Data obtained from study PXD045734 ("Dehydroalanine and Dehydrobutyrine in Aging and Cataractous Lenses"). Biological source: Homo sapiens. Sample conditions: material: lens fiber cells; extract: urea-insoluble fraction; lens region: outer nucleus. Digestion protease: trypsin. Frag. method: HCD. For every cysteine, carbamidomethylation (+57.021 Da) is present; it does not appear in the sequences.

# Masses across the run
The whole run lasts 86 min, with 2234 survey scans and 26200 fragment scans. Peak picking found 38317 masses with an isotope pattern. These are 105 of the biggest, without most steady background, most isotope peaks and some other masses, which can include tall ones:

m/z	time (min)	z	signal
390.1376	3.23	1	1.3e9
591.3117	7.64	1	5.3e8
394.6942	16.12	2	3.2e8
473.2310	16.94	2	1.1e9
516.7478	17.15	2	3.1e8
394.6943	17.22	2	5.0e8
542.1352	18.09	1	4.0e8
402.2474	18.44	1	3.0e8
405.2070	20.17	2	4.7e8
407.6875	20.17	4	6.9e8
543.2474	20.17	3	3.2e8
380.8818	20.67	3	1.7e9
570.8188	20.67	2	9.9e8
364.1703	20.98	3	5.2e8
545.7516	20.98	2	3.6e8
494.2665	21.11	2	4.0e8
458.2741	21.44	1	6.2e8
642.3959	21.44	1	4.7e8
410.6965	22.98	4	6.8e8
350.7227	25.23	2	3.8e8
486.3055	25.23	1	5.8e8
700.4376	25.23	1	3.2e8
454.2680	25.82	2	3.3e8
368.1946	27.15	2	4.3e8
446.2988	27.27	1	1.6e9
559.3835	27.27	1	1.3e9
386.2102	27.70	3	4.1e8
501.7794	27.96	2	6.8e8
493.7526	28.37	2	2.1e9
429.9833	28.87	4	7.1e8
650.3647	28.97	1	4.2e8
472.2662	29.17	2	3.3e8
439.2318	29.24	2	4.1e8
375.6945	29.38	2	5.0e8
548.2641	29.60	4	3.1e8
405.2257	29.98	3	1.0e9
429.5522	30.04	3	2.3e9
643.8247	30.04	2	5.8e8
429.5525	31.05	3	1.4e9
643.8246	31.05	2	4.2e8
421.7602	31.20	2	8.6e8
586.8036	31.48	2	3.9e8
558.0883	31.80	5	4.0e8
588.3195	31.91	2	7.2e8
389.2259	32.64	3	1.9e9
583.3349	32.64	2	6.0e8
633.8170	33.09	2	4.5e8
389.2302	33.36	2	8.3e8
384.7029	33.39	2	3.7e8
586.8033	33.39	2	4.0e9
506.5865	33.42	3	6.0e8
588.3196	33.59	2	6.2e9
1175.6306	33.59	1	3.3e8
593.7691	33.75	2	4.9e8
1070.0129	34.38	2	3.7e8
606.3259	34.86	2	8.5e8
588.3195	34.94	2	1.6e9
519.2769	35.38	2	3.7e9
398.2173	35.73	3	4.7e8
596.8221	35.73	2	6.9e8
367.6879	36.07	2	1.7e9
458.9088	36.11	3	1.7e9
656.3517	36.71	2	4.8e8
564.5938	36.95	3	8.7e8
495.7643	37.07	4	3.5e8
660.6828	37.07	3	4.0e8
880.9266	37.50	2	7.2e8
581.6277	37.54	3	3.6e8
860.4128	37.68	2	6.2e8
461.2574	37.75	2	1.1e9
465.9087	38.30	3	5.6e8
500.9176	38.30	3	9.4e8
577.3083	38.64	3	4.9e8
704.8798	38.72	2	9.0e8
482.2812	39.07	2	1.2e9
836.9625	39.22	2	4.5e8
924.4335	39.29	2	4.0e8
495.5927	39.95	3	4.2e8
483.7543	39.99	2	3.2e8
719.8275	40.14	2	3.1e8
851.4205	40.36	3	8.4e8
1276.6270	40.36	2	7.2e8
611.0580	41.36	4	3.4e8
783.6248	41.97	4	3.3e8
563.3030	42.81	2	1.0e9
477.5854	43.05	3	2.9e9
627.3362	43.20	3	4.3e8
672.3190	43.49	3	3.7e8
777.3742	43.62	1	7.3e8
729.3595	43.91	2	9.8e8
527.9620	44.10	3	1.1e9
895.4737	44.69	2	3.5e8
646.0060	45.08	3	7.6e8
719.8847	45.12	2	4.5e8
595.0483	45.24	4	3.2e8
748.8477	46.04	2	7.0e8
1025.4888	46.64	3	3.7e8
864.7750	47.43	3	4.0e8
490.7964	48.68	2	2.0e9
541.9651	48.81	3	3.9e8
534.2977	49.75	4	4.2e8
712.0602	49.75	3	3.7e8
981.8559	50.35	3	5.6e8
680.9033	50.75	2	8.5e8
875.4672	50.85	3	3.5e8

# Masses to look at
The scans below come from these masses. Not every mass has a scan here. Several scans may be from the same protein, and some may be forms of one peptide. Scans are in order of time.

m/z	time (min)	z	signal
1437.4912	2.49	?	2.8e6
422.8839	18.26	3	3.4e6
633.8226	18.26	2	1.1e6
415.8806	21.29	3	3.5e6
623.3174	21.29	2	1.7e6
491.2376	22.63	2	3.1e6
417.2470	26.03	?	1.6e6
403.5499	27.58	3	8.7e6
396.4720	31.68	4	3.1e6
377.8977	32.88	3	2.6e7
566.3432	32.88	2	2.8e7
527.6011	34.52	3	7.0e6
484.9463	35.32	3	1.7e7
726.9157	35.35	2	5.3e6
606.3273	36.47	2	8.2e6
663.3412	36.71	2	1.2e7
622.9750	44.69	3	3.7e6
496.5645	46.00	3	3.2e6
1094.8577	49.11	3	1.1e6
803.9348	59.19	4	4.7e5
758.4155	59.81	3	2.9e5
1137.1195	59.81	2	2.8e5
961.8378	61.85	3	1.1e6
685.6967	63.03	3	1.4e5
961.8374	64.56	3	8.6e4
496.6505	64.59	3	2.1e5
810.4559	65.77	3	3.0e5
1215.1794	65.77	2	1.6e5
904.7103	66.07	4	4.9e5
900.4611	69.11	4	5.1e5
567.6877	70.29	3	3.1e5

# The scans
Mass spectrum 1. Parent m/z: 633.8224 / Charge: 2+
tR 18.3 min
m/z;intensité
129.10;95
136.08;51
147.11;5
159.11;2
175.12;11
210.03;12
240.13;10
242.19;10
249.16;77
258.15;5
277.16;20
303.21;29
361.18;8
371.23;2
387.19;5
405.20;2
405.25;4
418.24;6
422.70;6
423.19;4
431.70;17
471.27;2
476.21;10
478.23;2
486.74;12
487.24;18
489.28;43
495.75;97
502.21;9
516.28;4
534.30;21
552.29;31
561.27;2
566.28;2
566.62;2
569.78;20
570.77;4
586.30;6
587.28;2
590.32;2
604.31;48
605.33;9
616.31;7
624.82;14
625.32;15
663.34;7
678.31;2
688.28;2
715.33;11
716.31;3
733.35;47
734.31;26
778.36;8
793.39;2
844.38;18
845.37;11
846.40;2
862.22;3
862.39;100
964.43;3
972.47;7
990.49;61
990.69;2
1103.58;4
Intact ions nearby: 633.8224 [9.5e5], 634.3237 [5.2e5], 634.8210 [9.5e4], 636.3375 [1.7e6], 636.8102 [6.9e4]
Ions assigned: y1-H2O 129.10; Y immonium 136.08; y1 147.11; internal KE-H2O 240.13; internal LK 242.19; a2 249.16; internal KE 258.15; b2 277.16; y2 303.21; internal LKE 371.23; internal KEE 387.19; b3 405.25; y3 418.24; y7-H2O²⁺ 422.70; y7²⁺ 431.70; y4-H2O 471.27; y8-H2O²⁺ 486.74; y8-NH3²⁺ 487.24; y4 489.28; y8²⁺ 495.75; internal KEED 502.21; b4-H2O 516.28; b4 534.30; y9²⁺ 552.29; y5-H2O 586.30; y5-NH3 587.28; y5 604.31; p-H2O²⁺ 624.82; p-H2O²⁺ isotope 625.32; b5 663.34; y6-H2O 715.33; y6 733.35; b6 778.36; y7-H2O 844.38; y7-NH3 845.37; y7 862.39; b8 964.43; y8-H2O 972.47; y8 990.49; y9 1103.58
Candidate: YLKEEDAN(deam)RK
Estimated confidence: 99%

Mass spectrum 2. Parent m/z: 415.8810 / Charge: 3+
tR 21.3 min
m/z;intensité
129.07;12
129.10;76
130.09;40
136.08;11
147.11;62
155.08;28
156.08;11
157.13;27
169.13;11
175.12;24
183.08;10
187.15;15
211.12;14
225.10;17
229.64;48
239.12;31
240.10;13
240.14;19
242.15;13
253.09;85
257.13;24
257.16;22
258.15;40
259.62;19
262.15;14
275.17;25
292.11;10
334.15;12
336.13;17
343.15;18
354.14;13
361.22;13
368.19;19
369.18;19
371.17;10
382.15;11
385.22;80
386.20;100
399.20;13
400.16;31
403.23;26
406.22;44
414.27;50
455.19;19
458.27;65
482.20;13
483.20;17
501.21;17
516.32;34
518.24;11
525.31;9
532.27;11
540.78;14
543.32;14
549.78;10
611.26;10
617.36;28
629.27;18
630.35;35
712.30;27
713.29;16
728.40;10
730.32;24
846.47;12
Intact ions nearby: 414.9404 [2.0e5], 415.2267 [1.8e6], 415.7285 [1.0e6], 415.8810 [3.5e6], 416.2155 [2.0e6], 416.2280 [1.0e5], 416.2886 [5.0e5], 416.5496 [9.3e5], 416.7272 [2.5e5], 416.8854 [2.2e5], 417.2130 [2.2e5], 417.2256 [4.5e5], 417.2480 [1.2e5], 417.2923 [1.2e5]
Ions assigned: y1-H2O 129.10; y1-NH3 130.09; y1 147.11; y2-H2O 257.16; y2-NH3 258.15; y2 275.17; b3-H2O 382.15; y3-H2O 385.22; y3-NH3 386.20; b3 400.16; y3 403.23; internal N(deam)HTQ 482.20; b4-H2O 483.20; b4 501.21; y4 516.32; y9-H2O²⁺ 540.78; y9²⁺ 549.78; b5-H2O 611.26; y5 617.36; b5 629.27; b6-H2O 712.30; b6-NH3 713.29; y6-NH3 728.40; b6 730.32; y7 846.47
Candidate: FN(deam)HTQTIQQK
Estimated confidence: 98%

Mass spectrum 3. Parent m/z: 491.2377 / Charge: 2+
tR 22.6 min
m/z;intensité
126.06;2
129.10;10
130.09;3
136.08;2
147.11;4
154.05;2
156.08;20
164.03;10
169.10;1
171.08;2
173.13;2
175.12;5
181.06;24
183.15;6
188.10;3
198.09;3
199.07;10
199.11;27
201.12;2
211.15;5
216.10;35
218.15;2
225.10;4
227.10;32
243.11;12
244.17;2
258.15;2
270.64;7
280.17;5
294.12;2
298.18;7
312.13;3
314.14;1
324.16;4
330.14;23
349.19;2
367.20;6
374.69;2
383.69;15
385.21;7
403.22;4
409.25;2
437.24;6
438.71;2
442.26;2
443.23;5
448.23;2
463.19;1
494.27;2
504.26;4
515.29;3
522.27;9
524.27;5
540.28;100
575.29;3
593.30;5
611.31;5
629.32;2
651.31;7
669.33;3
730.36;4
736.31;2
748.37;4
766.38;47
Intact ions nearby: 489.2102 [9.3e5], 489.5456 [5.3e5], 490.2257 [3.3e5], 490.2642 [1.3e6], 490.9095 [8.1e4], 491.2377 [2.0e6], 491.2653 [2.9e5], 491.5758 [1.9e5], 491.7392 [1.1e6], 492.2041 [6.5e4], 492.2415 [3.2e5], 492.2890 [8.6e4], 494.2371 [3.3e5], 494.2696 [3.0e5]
Ions assigned: y1 156.08; internal LS-CO 173.13; internal PL-CO 183.15; a2 188.10; b2-H2O 198.09; b2-NH3 199.07; internal PE-CO 199.11; internal LS 201.12; internal PL 211.15; b2 216.10; y2-H2O 225.10; internal PE 227.10; y2 243.11; y5²⁺ 270.64; internal PLS-H2O 280.17; internal PLS 298.18; y3-H2O 312.13; internal PEP 324.16; y3 330.14; y7-H2O²⁺ 374.69; y7²⁺ 383.69; internal PLSS 385.21; internal PEPL 437.24; y8-H2O²⁺ 438.71; y4 443.23; y5-H2O 522.27; internal PEPLS 524.27; y5 540.28; internal PEPLSS 611.31; y6-H2O 651.31; y6 669.33; y7-H2O 748.37; y7 766.38
Candidate: SQPEPLSSH
Estimated confidence: 99%

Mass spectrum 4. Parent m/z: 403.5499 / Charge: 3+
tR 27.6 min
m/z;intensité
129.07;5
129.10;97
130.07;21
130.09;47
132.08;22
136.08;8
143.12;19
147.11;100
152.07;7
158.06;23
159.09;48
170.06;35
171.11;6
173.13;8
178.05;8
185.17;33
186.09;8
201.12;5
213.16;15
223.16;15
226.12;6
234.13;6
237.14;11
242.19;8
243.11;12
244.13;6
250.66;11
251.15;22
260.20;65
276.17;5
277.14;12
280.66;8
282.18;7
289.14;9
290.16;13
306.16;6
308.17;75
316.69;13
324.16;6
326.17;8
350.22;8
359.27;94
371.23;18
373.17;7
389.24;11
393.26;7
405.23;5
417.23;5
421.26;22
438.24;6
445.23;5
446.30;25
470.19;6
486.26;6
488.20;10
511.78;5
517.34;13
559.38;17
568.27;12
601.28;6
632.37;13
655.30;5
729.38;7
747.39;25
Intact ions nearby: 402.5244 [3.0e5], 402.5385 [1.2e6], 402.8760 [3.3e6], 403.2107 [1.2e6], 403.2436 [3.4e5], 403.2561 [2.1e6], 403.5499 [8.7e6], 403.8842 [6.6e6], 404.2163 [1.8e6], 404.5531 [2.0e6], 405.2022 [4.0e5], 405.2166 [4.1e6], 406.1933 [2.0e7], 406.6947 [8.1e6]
Ions assigned: y1-H2O 129.10; y1-NH3 130.09; y1 147.11; W immonium 159.09; y2-H2O 242.19; internal KN(deam) 244.13; y4-NH3²⁺ 250.66; y2 260.20; internal FK 276.17; a2 306.16; y5-NH3²⁺ 308.17; y5²⁺ 316.69; y3-H2O 371.23; internal DKE 373.17; y3 389.24; y7²⁺ 438.24; b3-NH3 445.23; internal DKEI 486.26; internal N(deam)DKE 488.20; y8²⁺ 511.78; y4 517.34; y5 632.37; y6-H2O 729.38; y6 747.39
Candidate: WFKN(deam)DKEIK
Estimated confidence: 99%

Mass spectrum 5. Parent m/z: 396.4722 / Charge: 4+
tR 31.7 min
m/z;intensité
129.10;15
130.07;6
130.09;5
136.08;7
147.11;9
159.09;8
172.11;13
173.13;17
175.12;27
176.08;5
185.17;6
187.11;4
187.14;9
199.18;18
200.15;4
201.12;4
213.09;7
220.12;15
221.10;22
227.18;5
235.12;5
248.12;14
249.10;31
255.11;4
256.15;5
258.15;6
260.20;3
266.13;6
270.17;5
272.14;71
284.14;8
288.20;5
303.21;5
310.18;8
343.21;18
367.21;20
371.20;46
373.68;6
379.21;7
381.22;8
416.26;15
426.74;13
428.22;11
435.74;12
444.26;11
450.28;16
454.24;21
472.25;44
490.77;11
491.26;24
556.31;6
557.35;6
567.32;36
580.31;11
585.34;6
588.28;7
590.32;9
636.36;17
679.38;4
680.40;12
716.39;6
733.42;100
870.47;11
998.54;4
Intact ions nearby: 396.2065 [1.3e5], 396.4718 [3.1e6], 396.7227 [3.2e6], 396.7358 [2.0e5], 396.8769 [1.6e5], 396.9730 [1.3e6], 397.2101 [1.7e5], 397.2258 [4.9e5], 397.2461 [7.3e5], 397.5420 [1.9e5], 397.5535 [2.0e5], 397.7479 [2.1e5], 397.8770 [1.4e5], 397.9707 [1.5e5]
Ions assigned: none made
Candidate: not identified

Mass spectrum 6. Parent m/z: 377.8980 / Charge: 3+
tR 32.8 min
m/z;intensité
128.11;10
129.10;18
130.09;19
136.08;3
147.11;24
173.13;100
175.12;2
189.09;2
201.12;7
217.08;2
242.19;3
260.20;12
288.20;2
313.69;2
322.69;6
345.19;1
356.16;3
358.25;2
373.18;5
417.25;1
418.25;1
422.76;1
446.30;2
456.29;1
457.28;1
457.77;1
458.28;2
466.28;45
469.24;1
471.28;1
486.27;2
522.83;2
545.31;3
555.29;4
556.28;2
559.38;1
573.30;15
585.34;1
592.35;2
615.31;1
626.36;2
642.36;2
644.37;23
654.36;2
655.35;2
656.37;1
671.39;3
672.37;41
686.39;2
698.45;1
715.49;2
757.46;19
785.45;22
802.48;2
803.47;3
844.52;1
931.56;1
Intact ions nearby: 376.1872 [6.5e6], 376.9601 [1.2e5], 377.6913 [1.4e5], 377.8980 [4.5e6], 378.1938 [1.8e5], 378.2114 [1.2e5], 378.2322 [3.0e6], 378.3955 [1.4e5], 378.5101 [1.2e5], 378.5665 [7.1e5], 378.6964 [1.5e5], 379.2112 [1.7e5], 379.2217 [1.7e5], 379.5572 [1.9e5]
Ions assigned: y1-H2O 129.10; y1-NH3 130.09; y1 147.11; a2 173.13; internal SE-CO 189.09; b2 201.12; internal SE 217.08; y2-H2O 242.19; y2 260.20; y6²⁺ 358.25; internal SER 373.18; y7²⁺ 422.76; y4 446.30; internal RLSV 456.29; y8-H2O²⁺ 457.28; y8-NH3²⁺ 457.77; y8²⁺ 466.28; internal ISER 486.27; y9²⁺ 522.83; a5 545.31; b5-H2O 555.29; y5 559.38; b5 573.30; b6 686.39; y6 715.49; y8 931.56
Candidate: SISERLSVLK
Estimated confidence: 99%

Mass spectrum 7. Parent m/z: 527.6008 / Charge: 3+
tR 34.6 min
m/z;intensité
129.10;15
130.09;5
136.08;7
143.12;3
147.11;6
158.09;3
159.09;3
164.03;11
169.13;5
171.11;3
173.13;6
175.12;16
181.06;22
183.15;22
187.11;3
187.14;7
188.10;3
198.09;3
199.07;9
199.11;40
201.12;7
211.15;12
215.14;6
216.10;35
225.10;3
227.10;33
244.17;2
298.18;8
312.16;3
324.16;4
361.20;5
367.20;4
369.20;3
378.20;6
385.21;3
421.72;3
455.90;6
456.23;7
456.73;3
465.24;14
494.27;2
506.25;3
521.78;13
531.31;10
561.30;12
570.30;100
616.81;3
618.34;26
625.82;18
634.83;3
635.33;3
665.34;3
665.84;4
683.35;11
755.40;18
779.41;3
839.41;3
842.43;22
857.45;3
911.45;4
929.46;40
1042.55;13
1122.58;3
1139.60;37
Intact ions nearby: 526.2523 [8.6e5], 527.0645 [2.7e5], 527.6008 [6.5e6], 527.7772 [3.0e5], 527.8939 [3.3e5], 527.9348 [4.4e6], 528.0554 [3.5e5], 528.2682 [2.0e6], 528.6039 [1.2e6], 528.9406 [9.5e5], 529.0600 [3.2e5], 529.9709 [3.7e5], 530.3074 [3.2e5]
Against scan 3, the neutral mass is about 599.32 Da heavier. Recurring here: scan 3's b2. Shifted by that mass: that scan's y1 to 755.40 (y6 here), y2 to 842.43 (y7 here), y3 to 929.46 (y8 here), y4 to 1042.55 (y9 here), y5 to 1139.60 (y10 here).
Ions assigned: internal GL-CO 143.12; y1-NH3 158.09; W immonium 159.09; internal GL 171.11; internal LS-CO 173.13; y1 175.12; internal PL-CO 183.15; a2 188.10; b2-H2O 198.09; b2-NH3 199.07; internal PE-CO 199.11; internal LS 201.12; internal PL 211.15; b2 216.10; internal SH 225.10; internal PE 227.10; internal PLS 298.18; internal PEP 324.16; y2 361.20; y6-H2O²⁺ 369.20; y6²⁺ 378.20; internal PLSS 385.21; y7²⁺ 421.72; y12³⁺ 455.90; y8-H2O²⁺ 456.23; y8²⁺ 465.24; y9²⁺ 521.78; y4 531.31; y10-H2O²⁺ 561.30; y10²⁺ 570.30; y5 618.34; y11-H2O²⁺ 625.82; y11²⁺ 634.83; y11²⁺ isotope 635.33; y12²⁺ 683.35; y6 755.40; y7 842.43; y8-H2O 911.45; y8 929.46; y9 1042.55; y10-NH3 1122.58; y10 1139.60
Candidate: SQPEPLSSHSGLWR
Estimated confidence: 99%

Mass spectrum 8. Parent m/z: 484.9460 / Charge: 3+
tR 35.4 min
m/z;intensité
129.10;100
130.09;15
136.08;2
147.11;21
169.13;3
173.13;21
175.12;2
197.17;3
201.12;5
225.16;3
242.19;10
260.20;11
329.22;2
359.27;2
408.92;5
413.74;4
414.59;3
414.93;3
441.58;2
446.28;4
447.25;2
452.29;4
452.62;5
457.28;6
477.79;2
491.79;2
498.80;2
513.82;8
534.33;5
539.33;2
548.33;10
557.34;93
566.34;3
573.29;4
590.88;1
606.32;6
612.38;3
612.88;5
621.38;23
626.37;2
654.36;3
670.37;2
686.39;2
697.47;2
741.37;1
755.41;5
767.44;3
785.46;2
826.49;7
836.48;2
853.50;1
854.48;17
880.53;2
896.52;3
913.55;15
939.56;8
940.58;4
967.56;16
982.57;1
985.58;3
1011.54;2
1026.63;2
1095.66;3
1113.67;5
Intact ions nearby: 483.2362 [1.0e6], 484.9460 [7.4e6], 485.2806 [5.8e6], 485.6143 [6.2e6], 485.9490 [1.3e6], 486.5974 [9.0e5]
Ions assigned: y1-H2O 129.10; y1-NH3 130.09; y1 147.11; internal SI-CO 173.13; internal SI 201.12; b2-NH3 225.16; b2 242.19; y2 260.20; b3 329.22; y3 359.27; y11³⁺ 447.25; p-H3PO4³⁺ 452.29; p-H3PO4³⁺ isotope 452.62; y8-H3PO4²⁺ 457.28; b9-H3PO4²⁺ 498.80; y9-H3PO4²⁺ 513.82; b10-H3PO4²⁺ 548.33; y10-H3PO4²⁺ 557.34; y10²⁺ 606.32; y11-H3PO4²⁺ 621.38; y11²⁺ 670.37; y6-H3PO4 697.47; y8-H3PO4 913.55; y8 1011.54; y9-H3PO4 1026.63; b10-H3PO4 1095.66; y10-H3PO4 1113.67
Candidate: LKSISERLS(ph)VLK
Estimated confidence: 85%
Also possible: LKSIS(ph)ERLSVLK (confidence 10%)

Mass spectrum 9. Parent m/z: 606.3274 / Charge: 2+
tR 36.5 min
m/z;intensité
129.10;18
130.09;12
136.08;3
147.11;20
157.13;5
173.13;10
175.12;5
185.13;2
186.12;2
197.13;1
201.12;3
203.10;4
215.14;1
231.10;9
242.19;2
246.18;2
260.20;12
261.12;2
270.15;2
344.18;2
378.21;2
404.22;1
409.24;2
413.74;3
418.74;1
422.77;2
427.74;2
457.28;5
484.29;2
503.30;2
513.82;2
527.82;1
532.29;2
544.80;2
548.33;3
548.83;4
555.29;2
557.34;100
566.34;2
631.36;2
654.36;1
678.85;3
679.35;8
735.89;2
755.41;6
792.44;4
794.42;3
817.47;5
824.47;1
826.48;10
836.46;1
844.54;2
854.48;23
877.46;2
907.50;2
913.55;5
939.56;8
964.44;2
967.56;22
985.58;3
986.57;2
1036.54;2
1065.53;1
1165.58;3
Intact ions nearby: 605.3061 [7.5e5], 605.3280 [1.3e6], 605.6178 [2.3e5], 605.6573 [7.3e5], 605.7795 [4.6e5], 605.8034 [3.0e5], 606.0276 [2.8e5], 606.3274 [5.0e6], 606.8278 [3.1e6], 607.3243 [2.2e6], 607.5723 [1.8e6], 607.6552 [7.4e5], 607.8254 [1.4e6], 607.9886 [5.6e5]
Relative to scan 6, this peptide measures about 79.97 Da heavier. Recurring here: that scan's b2, y1, y2 and y7²⁺.
Ions assigned: y1-H2O 129.10; y1-NH3 130.09; y1 147.11; a2 173.13; b2 201.12; y2-H2O 242.19; y2 260.20; b3-H3PO4 270.15; b7-H3PO4²⁺ 378.21; y7²⁺ 422.77; b8-H3PO4²⁺ 427.74; y8-H3PO4²⁺ 457.28; b9-H3PO4²⁺ 484.29; y9-H3PO4²⁺ 513.82; b5-H3PO4 555.29; p-H3PO4²⁺ 557.34; b7-H3PO4 755.41; b8-H3PO4 854.48; y8-H3PO4 913.55; b9-H3PO4 967.56; b9 1065.53
Candidate: SIS(ph)ERLSVLK
Estimated confidence: 98%

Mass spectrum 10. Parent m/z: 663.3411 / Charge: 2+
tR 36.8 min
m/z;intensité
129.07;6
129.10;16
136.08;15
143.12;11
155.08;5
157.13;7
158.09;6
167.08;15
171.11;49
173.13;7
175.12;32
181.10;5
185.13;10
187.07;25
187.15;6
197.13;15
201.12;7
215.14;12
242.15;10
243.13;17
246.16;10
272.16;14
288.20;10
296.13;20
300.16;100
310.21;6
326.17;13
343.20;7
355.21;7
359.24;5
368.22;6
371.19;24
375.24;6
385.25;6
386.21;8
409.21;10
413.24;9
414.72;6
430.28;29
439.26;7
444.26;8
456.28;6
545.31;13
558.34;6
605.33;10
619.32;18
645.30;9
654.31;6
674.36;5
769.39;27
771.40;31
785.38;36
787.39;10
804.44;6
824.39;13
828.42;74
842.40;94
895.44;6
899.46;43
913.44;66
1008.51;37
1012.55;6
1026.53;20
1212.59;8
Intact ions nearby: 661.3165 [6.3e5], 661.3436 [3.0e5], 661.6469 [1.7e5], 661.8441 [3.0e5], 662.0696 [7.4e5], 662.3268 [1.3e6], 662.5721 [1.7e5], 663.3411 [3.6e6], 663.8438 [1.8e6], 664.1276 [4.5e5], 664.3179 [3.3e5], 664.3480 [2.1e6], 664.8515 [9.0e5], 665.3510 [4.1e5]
Ions assigned: none made
Candidate: none found

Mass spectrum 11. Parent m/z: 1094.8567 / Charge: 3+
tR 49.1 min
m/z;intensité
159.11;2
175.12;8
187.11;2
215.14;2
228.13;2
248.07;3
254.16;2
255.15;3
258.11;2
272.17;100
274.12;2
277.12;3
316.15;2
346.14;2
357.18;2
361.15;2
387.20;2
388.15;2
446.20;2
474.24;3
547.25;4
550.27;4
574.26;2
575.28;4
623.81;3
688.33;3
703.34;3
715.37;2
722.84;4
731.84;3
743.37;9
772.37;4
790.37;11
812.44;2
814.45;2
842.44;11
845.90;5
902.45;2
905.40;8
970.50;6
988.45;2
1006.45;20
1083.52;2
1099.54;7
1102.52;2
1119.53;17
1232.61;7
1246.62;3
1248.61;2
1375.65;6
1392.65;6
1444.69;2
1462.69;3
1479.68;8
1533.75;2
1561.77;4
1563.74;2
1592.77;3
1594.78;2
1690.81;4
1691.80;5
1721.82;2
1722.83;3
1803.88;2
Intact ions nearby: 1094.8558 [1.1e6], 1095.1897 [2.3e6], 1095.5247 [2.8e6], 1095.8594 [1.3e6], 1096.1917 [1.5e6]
Ions assigned: internal SV-CO 159.11; y1 175.12; internal SV 187.11; internal IT 215.14; internal VQ 228.13; internal SC 248.07; y2-H2O 254.16; y2-NH3 255.15; internal QE 258.11; y2 272.17; internal CI 274.12; internal EF 277.12; internal ESV 316.15; internal VQE 357.18; internal LSC 361.15; y3 387.20; b4 446.20; y4 474.24; b5 547.25; b10²⁺ 550.27; y5 575.28; b11²⁺ 623.81; b12²⁺ 688.33; y6 703.34; b13-H2O²⁺ 722.84; b13²⁺ 731.84; b7 743.37; y7-H2O 772.37; y7 790.37; b8 842.44; b15²⁺ 845.90; b16²⁺ 902.45; y8 905.40; b9 970.50; y9 1006.45; b10 1099.54; y10 1119.53; y11 1232.61; b11 1246.62; b12 1375.65; y12 1392.65; b13-H2O 1444.69; b13 1462.69; y13 1479.68; b14 1561.77; y14 1592.77; b15 1690.81; b15 isotope 1691.80; y15 1721.82; y15 isotope 1722.83; b16 1803.88
Candidate: SSN(deam)RTPVVQEFESVELSCIITDSQTSDPR
Estimated confidence: 95%

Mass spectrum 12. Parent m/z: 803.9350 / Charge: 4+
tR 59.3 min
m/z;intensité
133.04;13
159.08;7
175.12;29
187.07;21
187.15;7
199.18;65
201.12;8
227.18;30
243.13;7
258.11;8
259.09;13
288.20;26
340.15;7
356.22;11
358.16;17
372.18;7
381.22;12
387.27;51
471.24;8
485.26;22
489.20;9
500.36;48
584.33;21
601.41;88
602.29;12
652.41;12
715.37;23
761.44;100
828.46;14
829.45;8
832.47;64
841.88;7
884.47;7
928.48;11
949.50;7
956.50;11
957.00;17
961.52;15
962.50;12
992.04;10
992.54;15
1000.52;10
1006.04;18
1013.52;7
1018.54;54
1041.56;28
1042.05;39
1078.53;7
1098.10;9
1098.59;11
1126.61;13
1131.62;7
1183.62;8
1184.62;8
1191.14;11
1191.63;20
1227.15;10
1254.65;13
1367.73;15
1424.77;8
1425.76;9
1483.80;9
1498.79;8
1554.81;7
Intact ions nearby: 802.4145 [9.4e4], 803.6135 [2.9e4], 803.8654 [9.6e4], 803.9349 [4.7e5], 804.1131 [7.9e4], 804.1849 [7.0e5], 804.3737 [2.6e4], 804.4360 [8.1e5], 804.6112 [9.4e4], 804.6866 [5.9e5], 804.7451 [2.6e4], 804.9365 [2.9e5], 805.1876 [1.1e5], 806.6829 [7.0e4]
Ions assigned: C(cam) immonium 133.04; internal GE-CO 159.08; y1 175.12; internal GE 187.07; a2 199.18; b2 227.18; internal IE 243.13; internal GEA 258.11; internal EE 259.09; y2 288.20; internal EEV-H2O 340.15; b3 356.22; internal EEV 358.16; internal IEE 372.18; y6²⁺ 381.22; y3 387.27; internal IEEV 471.24; b4 485.26; internal EEVM 489.20; y4 500.36; b5 584.33; y5 601.41; b6 715.37; y6 761.44; b7 828.46; y7 832.47; b15²⁺ 884.47; b17²⁺ 956.50; b17²⁺ isotope 957.00; y8 961.52; y9-H2O 1000.52; b18²⁺ 1006.04; y9 1018.54; b19²⁺ 1041.56; b19²⁺ isotope 1042.05; b20²⁺ 1098.10; b21²⁺ 1126.61; y10 1131.62; y22-NH3²⁺ 1184.62
Candidate: LIEEVMIGEDKLIHFSGVALGEACTIVLR
Estimated confidence: 99%

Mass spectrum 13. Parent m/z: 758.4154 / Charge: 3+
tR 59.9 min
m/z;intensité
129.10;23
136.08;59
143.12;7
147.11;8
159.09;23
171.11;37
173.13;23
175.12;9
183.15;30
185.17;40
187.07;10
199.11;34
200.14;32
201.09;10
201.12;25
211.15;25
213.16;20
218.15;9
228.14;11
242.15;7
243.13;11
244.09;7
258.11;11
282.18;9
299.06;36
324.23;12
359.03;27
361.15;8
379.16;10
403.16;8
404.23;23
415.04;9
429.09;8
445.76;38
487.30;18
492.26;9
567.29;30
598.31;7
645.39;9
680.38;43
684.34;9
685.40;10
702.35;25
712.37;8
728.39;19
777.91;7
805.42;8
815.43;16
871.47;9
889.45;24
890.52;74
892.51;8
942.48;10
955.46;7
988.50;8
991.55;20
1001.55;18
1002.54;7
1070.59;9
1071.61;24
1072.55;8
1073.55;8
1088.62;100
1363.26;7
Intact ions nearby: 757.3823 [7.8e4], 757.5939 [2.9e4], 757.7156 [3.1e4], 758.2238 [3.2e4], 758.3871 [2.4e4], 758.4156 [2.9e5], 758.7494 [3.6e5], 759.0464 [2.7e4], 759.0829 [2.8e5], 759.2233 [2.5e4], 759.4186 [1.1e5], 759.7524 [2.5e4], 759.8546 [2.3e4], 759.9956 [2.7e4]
Ions assigned: y1-H2O 129.10; Y immonium 136.08; internal GL-CO 143.12; y1 147.11; W immonium 159.09; internal GL 171.11; internal LP-CO 183.15; a2 185.17; internal EG 187.07; internal PT 199.11; y2-H2O 200.14; internal AE 201.09; y2-NH3 201.12; internal LP 211.15; b2 213.16; y2 218.15; internal LE 243.13; internal AEG 258.11; b3-H2O 282.18; internal PII 324.23; internal LEC 403.16; y3 404.23; y7²⁺ 445.76; y4 567.29; y5 680.38; b6-H2O 684.34; internal PTPIIY 685.40; b6 702.35; b7 815.43; y7 890.52; y8 991.55; y9-H2O 1070.59; b10 1072.55; b10 isotope 1073.55; y9 1088.62
Candidate: VLSLECIAEGLPTPIIYWAK
Estimated confidence: 99%

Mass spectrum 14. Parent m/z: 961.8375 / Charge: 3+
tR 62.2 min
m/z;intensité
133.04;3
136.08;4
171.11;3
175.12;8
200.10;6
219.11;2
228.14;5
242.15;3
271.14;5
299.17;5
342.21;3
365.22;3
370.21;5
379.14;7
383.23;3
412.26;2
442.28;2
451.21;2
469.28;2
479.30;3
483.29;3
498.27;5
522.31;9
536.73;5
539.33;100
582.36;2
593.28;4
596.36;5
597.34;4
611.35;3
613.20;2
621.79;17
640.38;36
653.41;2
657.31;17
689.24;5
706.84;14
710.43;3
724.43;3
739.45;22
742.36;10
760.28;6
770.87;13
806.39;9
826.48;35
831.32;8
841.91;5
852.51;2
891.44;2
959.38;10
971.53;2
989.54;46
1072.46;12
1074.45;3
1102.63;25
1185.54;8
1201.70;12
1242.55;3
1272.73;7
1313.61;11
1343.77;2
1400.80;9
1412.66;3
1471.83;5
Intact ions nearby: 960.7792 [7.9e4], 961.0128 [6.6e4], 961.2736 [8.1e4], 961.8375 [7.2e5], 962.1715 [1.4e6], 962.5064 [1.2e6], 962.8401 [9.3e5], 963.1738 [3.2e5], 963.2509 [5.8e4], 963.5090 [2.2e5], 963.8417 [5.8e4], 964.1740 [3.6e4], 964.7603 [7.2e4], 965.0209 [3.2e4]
Ions assigned: C(cam) immonium 133.04; Y immonium 136.08; internal LG 171.11; y1 175.12; internal AQ 200.10; b2 219.11; internal GAV 228.14; internal QL 242.15; internal AAQ 271.14; internal GAVA 299.17; internal PPAV 365.22; b3 379.14; internal QLLG 412.26; y4 442.28; y5-NH3 522.31; y5 539.33; y6 640.38; b5 689.24; y7 739.45; b6 760.28; y8 826.48; b7 831.32; b8 959.38; y9-H2O 971.53; y9 989.54; b9 1072.46; y10 1102.63; b10 1185.54; y11 1201.70; y12 1272.73; b12 1313.61; y13 1343.77; y14 1400.80; y15 1471.83
Candidate: AFCYM(ox)AAQLLGAVAGAAVLYSVTPPAVR
Estimated confidence: 99%

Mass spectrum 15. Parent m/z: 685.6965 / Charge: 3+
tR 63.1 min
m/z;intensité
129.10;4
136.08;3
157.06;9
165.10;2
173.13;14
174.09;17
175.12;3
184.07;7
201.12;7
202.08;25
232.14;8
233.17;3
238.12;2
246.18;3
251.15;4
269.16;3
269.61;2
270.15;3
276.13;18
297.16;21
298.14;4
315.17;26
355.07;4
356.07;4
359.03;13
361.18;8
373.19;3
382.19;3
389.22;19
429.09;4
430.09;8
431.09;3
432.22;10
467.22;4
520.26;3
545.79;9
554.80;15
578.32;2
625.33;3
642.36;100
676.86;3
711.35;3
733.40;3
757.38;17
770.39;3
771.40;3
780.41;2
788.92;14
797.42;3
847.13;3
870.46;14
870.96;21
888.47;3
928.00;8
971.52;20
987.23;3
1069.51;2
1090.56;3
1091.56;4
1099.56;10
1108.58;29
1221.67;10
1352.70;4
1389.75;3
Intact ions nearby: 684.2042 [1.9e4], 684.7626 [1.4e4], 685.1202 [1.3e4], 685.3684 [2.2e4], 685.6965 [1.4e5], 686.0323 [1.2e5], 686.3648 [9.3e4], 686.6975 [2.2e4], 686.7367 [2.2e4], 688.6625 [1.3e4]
Ions assigned: internal SI-CO 173.13; a2 174.09; y1 175.12; b2-H2O 184.07; internal SI 201.12; b2 202.08; y2 232.14; internal IH 251.15; internal FQ 276.13; b3-H2O 297.16; b3-NH3 298.14; b3 315.17; y3 361.18; internal QLM 373.19; internal MIH 382.19; internal IFQ 389.22; y4 432.22; internal HTLD 467.22; internal FQLM 520.26; y10-H2O²⁺ 545.79; y10²⁺ 554.80; y6-NH3 625.33; y6 642.36; y12²⁺ 676.86; y13²⁺ 733.40; y7 757.38; y14-NH3²⁺ 788.92; y14²⁺ 797.42; y8 870.46; y15²⁺ 870.96; y9 971.52; y10-H2O 1090.56; y10-NH3 1091.56; y10 1108.58; y11 1221.67; y12 1352.70
Candidate: NSIFQLMIHTLDPLAEGR
Estimated confidence: 99%

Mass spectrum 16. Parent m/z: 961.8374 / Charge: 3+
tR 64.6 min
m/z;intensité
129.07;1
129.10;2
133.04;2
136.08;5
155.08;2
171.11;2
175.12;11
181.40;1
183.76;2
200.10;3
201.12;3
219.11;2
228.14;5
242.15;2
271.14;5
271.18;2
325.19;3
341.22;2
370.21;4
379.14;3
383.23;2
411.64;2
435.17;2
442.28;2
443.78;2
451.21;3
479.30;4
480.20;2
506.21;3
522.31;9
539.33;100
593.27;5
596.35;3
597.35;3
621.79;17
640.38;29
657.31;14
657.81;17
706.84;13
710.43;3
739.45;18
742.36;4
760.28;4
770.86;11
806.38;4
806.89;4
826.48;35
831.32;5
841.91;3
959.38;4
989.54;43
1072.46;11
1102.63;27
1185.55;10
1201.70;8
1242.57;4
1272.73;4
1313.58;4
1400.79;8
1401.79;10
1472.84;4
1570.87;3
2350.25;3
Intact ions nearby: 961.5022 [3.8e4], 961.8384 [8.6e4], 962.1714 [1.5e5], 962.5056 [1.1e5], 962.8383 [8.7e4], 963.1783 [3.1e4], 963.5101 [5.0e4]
Same precursor as scan 14, but 2 min later. Recurring here: that scan's y6, y7, y8, y9, y10, y11, y12 and y14.
Ions assigned: internal GA 129.07; C(cam) immonium 133.04; Y immonium 136.08; internal LG 171.11; y1 175.12; internal AQ 200.10; internal VT 201.12; b2 219.11; internal GAV 228.14; internal QL 242.15; internal AAQ 271.14; internal LGAV 341.22; b3 379.14; y4 442.28; y5-NH3 522.31; y5 539.33; y6 640.38; y7 739.45; b6 760.28; y8 826.48; b7 831.32; b8 959.38; y9 989.54; b9 1072.46; y10 1102.63; b10 1185.55; y11 1201.70; b11 1242.57; y12 1272.73; b12 1313.58; y14 1400.79; y14 isotope 1401.79; y16 1570.87
Candidate: AFCYM(ox)AAQLLGAVAGAAVLYSVTPPAVR
Estimated confidence: 99%

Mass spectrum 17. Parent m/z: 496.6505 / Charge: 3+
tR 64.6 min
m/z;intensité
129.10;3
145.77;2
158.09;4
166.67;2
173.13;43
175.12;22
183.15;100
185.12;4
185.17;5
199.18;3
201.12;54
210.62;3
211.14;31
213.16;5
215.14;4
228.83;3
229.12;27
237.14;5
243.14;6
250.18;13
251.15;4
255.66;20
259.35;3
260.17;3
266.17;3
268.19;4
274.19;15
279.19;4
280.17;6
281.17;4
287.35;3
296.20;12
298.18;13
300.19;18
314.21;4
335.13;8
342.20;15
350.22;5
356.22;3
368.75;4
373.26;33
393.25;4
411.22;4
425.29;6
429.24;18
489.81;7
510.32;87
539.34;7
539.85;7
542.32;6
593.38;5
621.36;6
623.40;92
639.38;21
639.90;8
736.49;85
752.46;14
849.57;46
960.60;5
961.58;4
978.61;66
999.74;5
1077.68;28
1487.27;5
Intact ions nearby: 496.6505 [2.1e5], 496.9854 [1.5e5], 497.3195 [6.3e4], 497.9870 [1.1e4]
Ions assigned: y1-NH3 158.09; internal LS-CO 173.13; y1 175.12; a2 183.15; internal LV-CO 185.17; internal LS 201.12; b2 211.14; internal LV 213.16; internal EI-CO 215.14; internal VE 229.12; internal HV 237.14; internal EI 243.14; internal LH 251.15; y4²⁺ 255.66; y2 274.19; b3-H2O 280.17; internal LSL-H2O 296.20; b3 298.18; internal SLV 300.19; internal LSL 314.21; internal LVE 342.20; internal LHV 350.22; internal EII 356.22; y6²⁺ 368.75; y3 373.26; b4-H2O 393.25; y7²⁺ 425.29; internal SLVE 429.24; y8²⁺ 489.81; y4 510.32; y9²⁺ 539.34; b6-H2O 621.36; y5 623.40; y6 736.49; b7 752.46; y7 849.57; y8-NH3 961.58; y9 1077.68
Candidate: PLSLVEIILHVVR
Estimated confidence: 99%

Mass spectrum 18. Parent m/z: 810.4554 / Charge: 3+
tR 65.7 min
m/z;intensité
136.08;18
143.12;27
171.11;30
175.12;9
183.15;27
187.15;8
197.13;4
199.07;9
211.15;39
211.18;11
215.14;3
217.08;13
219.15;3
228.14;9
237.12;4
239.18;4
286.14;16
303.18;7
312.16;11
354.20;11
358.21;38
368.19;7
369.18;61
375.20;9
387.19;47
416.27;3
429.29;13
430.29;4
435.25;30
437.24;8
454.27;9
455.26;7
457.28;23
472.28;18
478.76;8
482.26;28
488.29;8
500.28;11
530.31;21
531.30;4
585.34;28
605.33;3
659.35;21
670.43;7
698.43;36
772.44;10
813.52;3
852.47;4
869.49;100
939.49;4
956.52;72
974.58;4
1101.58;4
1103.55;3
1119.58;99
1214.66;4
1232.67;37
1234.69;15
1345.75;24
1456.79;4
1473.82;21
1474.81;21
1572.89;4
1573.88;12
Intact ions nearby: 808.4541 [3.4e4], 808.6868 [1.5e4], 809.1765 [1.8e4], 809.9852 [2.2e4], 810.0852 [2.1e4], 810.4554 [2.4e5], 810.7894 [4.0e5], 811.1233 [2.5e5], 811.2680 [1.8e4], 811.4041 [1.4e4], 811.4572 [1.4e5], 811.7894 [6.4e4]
Ions assigned: Y immonium 136.08; a2 143.12; b2 171.11; y1 175.12; internal IP-CO 183.15; internal TI-CO 187.15; internal TI-H2O 197.13; internal N(deam)T-H2O 199.07; internal IP 211.15; internal TI 215.14; internal N(deam)T 217.08; internal VQ 228.14; b3 286.14; y2 303.18; internal PLF 358.21; b4-H2O 369.18; internal FVQ 375.20; b4 387.19; y3 416.27; y7²⁺ 435.25; internal PLFV 457.28; a5 472.28; y8²⁺ 478.76; b5-H2O 482.26; internal LFVQ 488.29; b5 500.28; y4 530.31; internal PLFVQ 585.34; y5 659.35; internal PLFVQL 698.43; y6 772.44; y7-NH3 852.47; y7 869.49; y8-NH3 939.49; y8 956.52; y9-H2O 1101.58; y9 1119.58; y10-H2O 1214.66; y10 1232.67; y11 1345.75; y13 1572.89
Candidate: GLN(deam)TIPLFVQLLYSPIENIQR
Estimated confidence: 99%

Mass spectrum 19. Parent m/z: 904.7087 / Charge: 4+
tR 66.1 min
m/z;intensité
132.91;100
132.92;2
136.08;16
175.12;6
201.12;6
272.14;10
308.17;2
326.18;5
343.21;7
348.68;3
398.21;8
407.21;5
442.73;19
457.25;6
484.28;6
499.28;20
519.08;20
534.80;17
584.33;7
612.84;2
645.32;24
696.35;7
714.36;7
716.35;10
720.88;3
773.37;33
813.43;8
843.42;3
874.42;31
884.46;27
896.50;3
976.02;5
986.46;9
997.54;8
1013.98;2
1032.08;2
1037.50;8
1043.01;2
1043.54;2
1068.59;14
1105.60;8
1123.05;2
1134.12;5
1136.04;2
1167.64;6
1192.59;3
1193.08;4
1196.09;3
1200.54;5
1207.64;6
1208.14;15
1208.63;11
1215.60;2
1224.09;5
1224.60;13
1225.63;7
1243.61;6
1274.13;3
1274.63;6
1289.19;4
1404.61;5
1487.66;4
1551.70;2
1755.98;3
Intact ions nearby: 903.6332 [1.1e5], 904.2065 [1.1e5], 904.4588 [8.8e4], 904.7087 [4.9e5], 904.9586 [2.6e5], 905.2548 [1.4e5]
Ions assigned: Y immonium 136.08; y1 175.12; internal SL 201.12; b2 272.14; internal LGH 308.17; y3-NH3 326.18; y3 343.21; b7-H2O²⁺ 348.68; b8-H2O²⁺ 398.21; b8²⁺ 407.21; b9²⁺ 442.73; y4 457.25; b10²⁺ 499.28; b11²⁺ 534.80; b12²⁺ 584.33; b13²⁺ 612.84; y6 645.32; b7-H2O 696.35; b7 714.36; y7 716.35; b15-H2O²⁺ 720.88; y8 773.37; b8 813.43; y9 874.42; b9 884.46; y18²⁺ 986.46; b10 997.54; b21²⁺ 1032.08; y10 1037.50; b11 1068.59; b22²⁺ 1105.60; b23²⁺ 1134.12; b12 1167.64; y11 1200.54; b24²⁺ 1207.64; b24²⁺ isotope 1208.14; y23²⁺ 1224.09; y23²⁺ isotope 1224.60; y13 1404.61; b18 1755.98
Candidate: RN(deam)GQLGSVALAVGFSLALGHLFGM(ox)YYTGAGMNPAR selected as M+2
Estimated confidence: 90%

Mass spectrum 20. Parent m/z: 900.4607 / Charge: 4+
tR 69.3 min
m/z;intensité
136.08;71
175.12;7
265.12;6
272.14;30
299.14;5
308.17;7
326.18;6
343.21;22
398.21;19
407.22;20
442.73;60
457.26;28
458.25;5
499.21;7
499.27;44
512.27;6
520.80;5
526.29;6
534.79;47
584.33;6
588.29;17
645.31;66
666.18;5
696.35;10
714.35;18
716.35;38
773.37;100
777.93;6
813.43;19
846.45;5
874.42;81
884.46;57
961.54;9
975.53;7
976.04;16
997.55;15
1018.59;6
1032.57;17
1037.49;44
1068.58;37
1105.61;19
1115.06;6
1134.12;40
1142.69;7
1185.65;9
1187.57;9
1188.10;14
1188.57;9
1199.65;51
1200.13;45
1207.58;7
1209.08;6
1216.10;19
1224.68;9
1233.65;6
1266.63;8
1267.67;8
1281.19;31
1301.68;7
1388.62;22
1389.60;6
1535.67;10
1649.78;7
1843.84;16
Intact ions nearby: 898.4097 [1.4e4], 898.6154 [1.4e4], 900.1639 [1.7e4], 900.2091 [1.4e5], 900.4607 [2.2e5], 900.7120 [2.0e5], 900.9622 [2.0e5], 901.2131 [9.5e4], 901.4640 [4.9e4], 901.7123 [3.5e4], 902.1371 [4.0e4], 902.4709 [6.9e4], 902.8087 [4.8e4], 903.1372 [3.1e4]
Ions assigned: Y immonium 136.08; y1 175.12; internal YT 265.12; b2 272.14; internal LGH 308.17; y3-NH3 326.18; y3 343.21; b8-H2O²⁺ 398.21; b8²⁺ 407.22; b9²⁺ 442.73; y4 457.26; b10²⁺ 499.27; b11²⁺ 534.79; b12²⁺ 584.33; y5 588.29; y6 645.31; b7-H2O 696.35; b7 714.35; y7 716.35; y8 773.37; b16-NH3²⁺ 777.93; b8 813.43; y9 874.42; b9 884.46; b20²⁺ 975.53; b20²⁺ isotope 976.04; b10 997.55; y10 1037.49; b11 1068.58; b22²⁺ 1105.61; b23²⁺ 1134.12; y22²⁺ 1187.57; b24²⁺ 1199.65; y23-NH3²⁺ 1207.58; y23²⁺ 1216.10; b13 1224.68; b25²⁺ 1281.19; y13 1388.62; y14 1535.67
Candidate: RN(deam)GQLGSVALAVGFSLALGHLFGMYYTGAGMNPAR selected as M+1
Estimated confidence: 90%

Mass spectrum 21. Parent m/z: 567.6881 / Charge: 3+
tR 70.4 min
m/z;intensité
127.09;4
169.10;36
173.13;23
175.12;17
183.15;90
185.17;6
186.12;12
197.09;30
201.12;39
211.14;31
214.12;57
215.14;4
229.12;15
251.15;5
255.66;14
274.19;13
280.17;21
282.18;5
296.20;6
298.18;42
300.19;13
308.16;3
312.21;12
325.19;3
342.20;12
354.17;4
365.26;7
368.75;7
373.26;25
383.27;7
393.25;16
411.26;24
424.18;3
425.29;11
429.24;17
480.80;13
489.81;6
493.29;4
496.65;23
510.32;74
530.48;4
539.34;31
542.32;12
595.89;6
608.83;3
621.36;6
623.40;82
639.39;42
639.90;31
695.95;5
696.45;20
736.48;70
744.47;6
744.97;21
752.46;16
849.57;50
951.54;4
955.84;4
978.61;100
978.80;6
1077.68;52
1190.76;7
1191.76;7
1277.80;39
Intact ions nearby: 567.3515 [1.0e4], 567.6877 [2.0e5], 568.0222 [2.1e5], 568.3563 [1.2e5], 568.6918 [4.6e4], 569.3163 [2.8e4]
Against scan 17, the neutral mass is about 213.11 Da heavier. Recurring here: scan 17's y5, y6, y6²⁺, y7, y7²⁺, y8²⁺, y9 and y9²⁺.
Ions assigned: internal LS-CO 173.13; y1 175.12; internal PL-CO 183.15; a2 186.12; b2-NH3 197.09; internal LS 201.12; internal PL 211.14; b2 214.12; internal VE 229.12; internal LH 251.15; y4²⁺ 255.66; y2 274.19; internal PLS-H2O 280.17; internal SLV-H2O 282.18; internal PLS 298.18; internal SLV 300.19; y5²⁺ 312.21; internal NPL 325.19; internal LVE 342.20; y6²⁺ 368.75; y3 373.26; internal PLSL 411.26; y7²⁺ 425.29; internal SLVE 429.24; y8-H2O²⁺ 480.80; y8²⁺ 489.81; y4-NH3 493.29; y13³⁺ 496.65; y4 510.32; y9²⁺ 539.34; y10²⁺ 595.89; y5 623.40; y6 736.48; y13²⁺ 744.47; y7 849.57; y8 978.61; y9 1077.68; y10 1190.76; y10 isotope 1191.76; y11 1277.80
Candidate: VNPLSLVEIILHVVR
Estimated confidence: 99%

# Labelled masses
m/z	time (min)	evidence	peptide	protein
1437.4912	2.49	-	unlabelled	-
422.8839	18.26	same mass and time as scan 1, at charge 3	YLKEEDAN(deam)RK	CADM2
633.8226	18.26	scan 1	YLKEEDAN(deam)RK	CADM2
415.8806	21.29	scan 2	FN(deam)HTQTIQQK	NRCAM
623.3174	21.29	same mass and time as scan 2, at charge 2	FN(deam)HTQTIQQK	NRCAM
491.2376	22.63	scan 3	SQPEPLSSH	TMEM114
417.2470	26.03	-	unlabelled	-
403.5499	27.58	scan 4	WFKN(deam)DKEIK	CADM2
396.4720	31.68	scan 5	unlabelled	-
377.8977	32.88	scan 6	SISERLSVLK	MIP
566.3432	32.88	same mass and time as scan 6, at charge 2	SISERLSVLK	MIP
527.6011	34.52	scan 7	SQPEPLSSHSGLWR	TMEM114
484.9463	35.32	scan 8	LKSISERLS(ph)VLK (site uncertain)	MIP
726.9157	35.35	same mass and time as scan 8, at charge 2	LKSISERLS(ph)VLK (site uncertain)	MIP
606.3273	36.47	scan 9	SIS(ph)ERLSVLK	MIP
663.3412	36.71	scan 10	unlabelled	-
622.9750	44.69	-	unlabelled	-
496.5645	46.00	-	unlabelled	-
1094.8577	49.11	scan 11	SSN(deam)RTPVVQEFESVELSCIITDSQTSDPR	JAM3
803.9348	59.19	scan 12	LIEEVMIGEDKLIHFSGVALGEACTIVLR	CCT2
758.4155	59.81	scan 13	VLSLECIAEGLPTPIIYWAK	NRCAM
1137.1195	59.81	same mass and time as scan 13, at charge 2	VLSLECIAEGLPTPIIYWAK	NRCAM
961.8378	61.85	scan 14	AFCYM(ox)AAQLLGAVAGAAVLYSVTPPAVR	MIP
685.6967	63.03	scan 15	NSIFQLMIHTLDPLAEGR	SLC24A2
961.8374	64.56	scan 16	AFCYM(ox)AAQLLGAVAGAAVLYSVTPPAVR	MIP
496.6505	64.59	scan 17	PLSLVEIILHVVR	PSMD13
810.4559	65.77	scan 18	GLN(deam)TIPLFVQLLYSPIENIQR	CTNNB1
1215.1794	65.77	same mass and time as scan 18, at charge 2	GLN(deam)TIPLFVQLLYSPIENIQR	CTNNB1
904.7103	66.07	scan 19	RN(deam)GQLGSVALAVGFSLALGHLFGM(ox)YYTGAGMNPAR selected as M+2	MIP
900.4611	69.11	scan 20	RN(deam)GQLGSVALAVGFSLALGHLFGMYYTGAGMNPAR selected as M+1	MIP
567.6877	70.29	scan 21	VNPLSLVEIILHVVR	PSMD13

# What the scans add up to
- Scans 1 and 4: 2 peptides of Cell adhesion molecule 2 (CADM2, Q8N3J6). These scans cover residues 159-167 and 171-180 of its 435 residues.
- Scans 2 and 13: 2 peptides of Neuronal cell adhesion molecule (NRCAM, Q92823). These scans cover residues 222-231 and 287-306 of its 1304 residues.
- Scans 3 and 7: 2 peptides of Transmembrane protein 114 (TMEM114, B3SHH9). These scans cover residues 57-70 of its 223 residues.
- Scans 6, 8, 9, 14, 16, 19 and 20: 4 peptides of Lens fiber major intrinsic protein (MIP, P30301). These scans cover residues 86-113, 153-187 and 227-238 of its 263 residues.
- Scans 17 and 21: 2 peptides of 26S proteasome non-ATPase regulatory subunit 13 (PSMD13, Q9UNM6). These scans cover residues 71-85 of its 376 residues.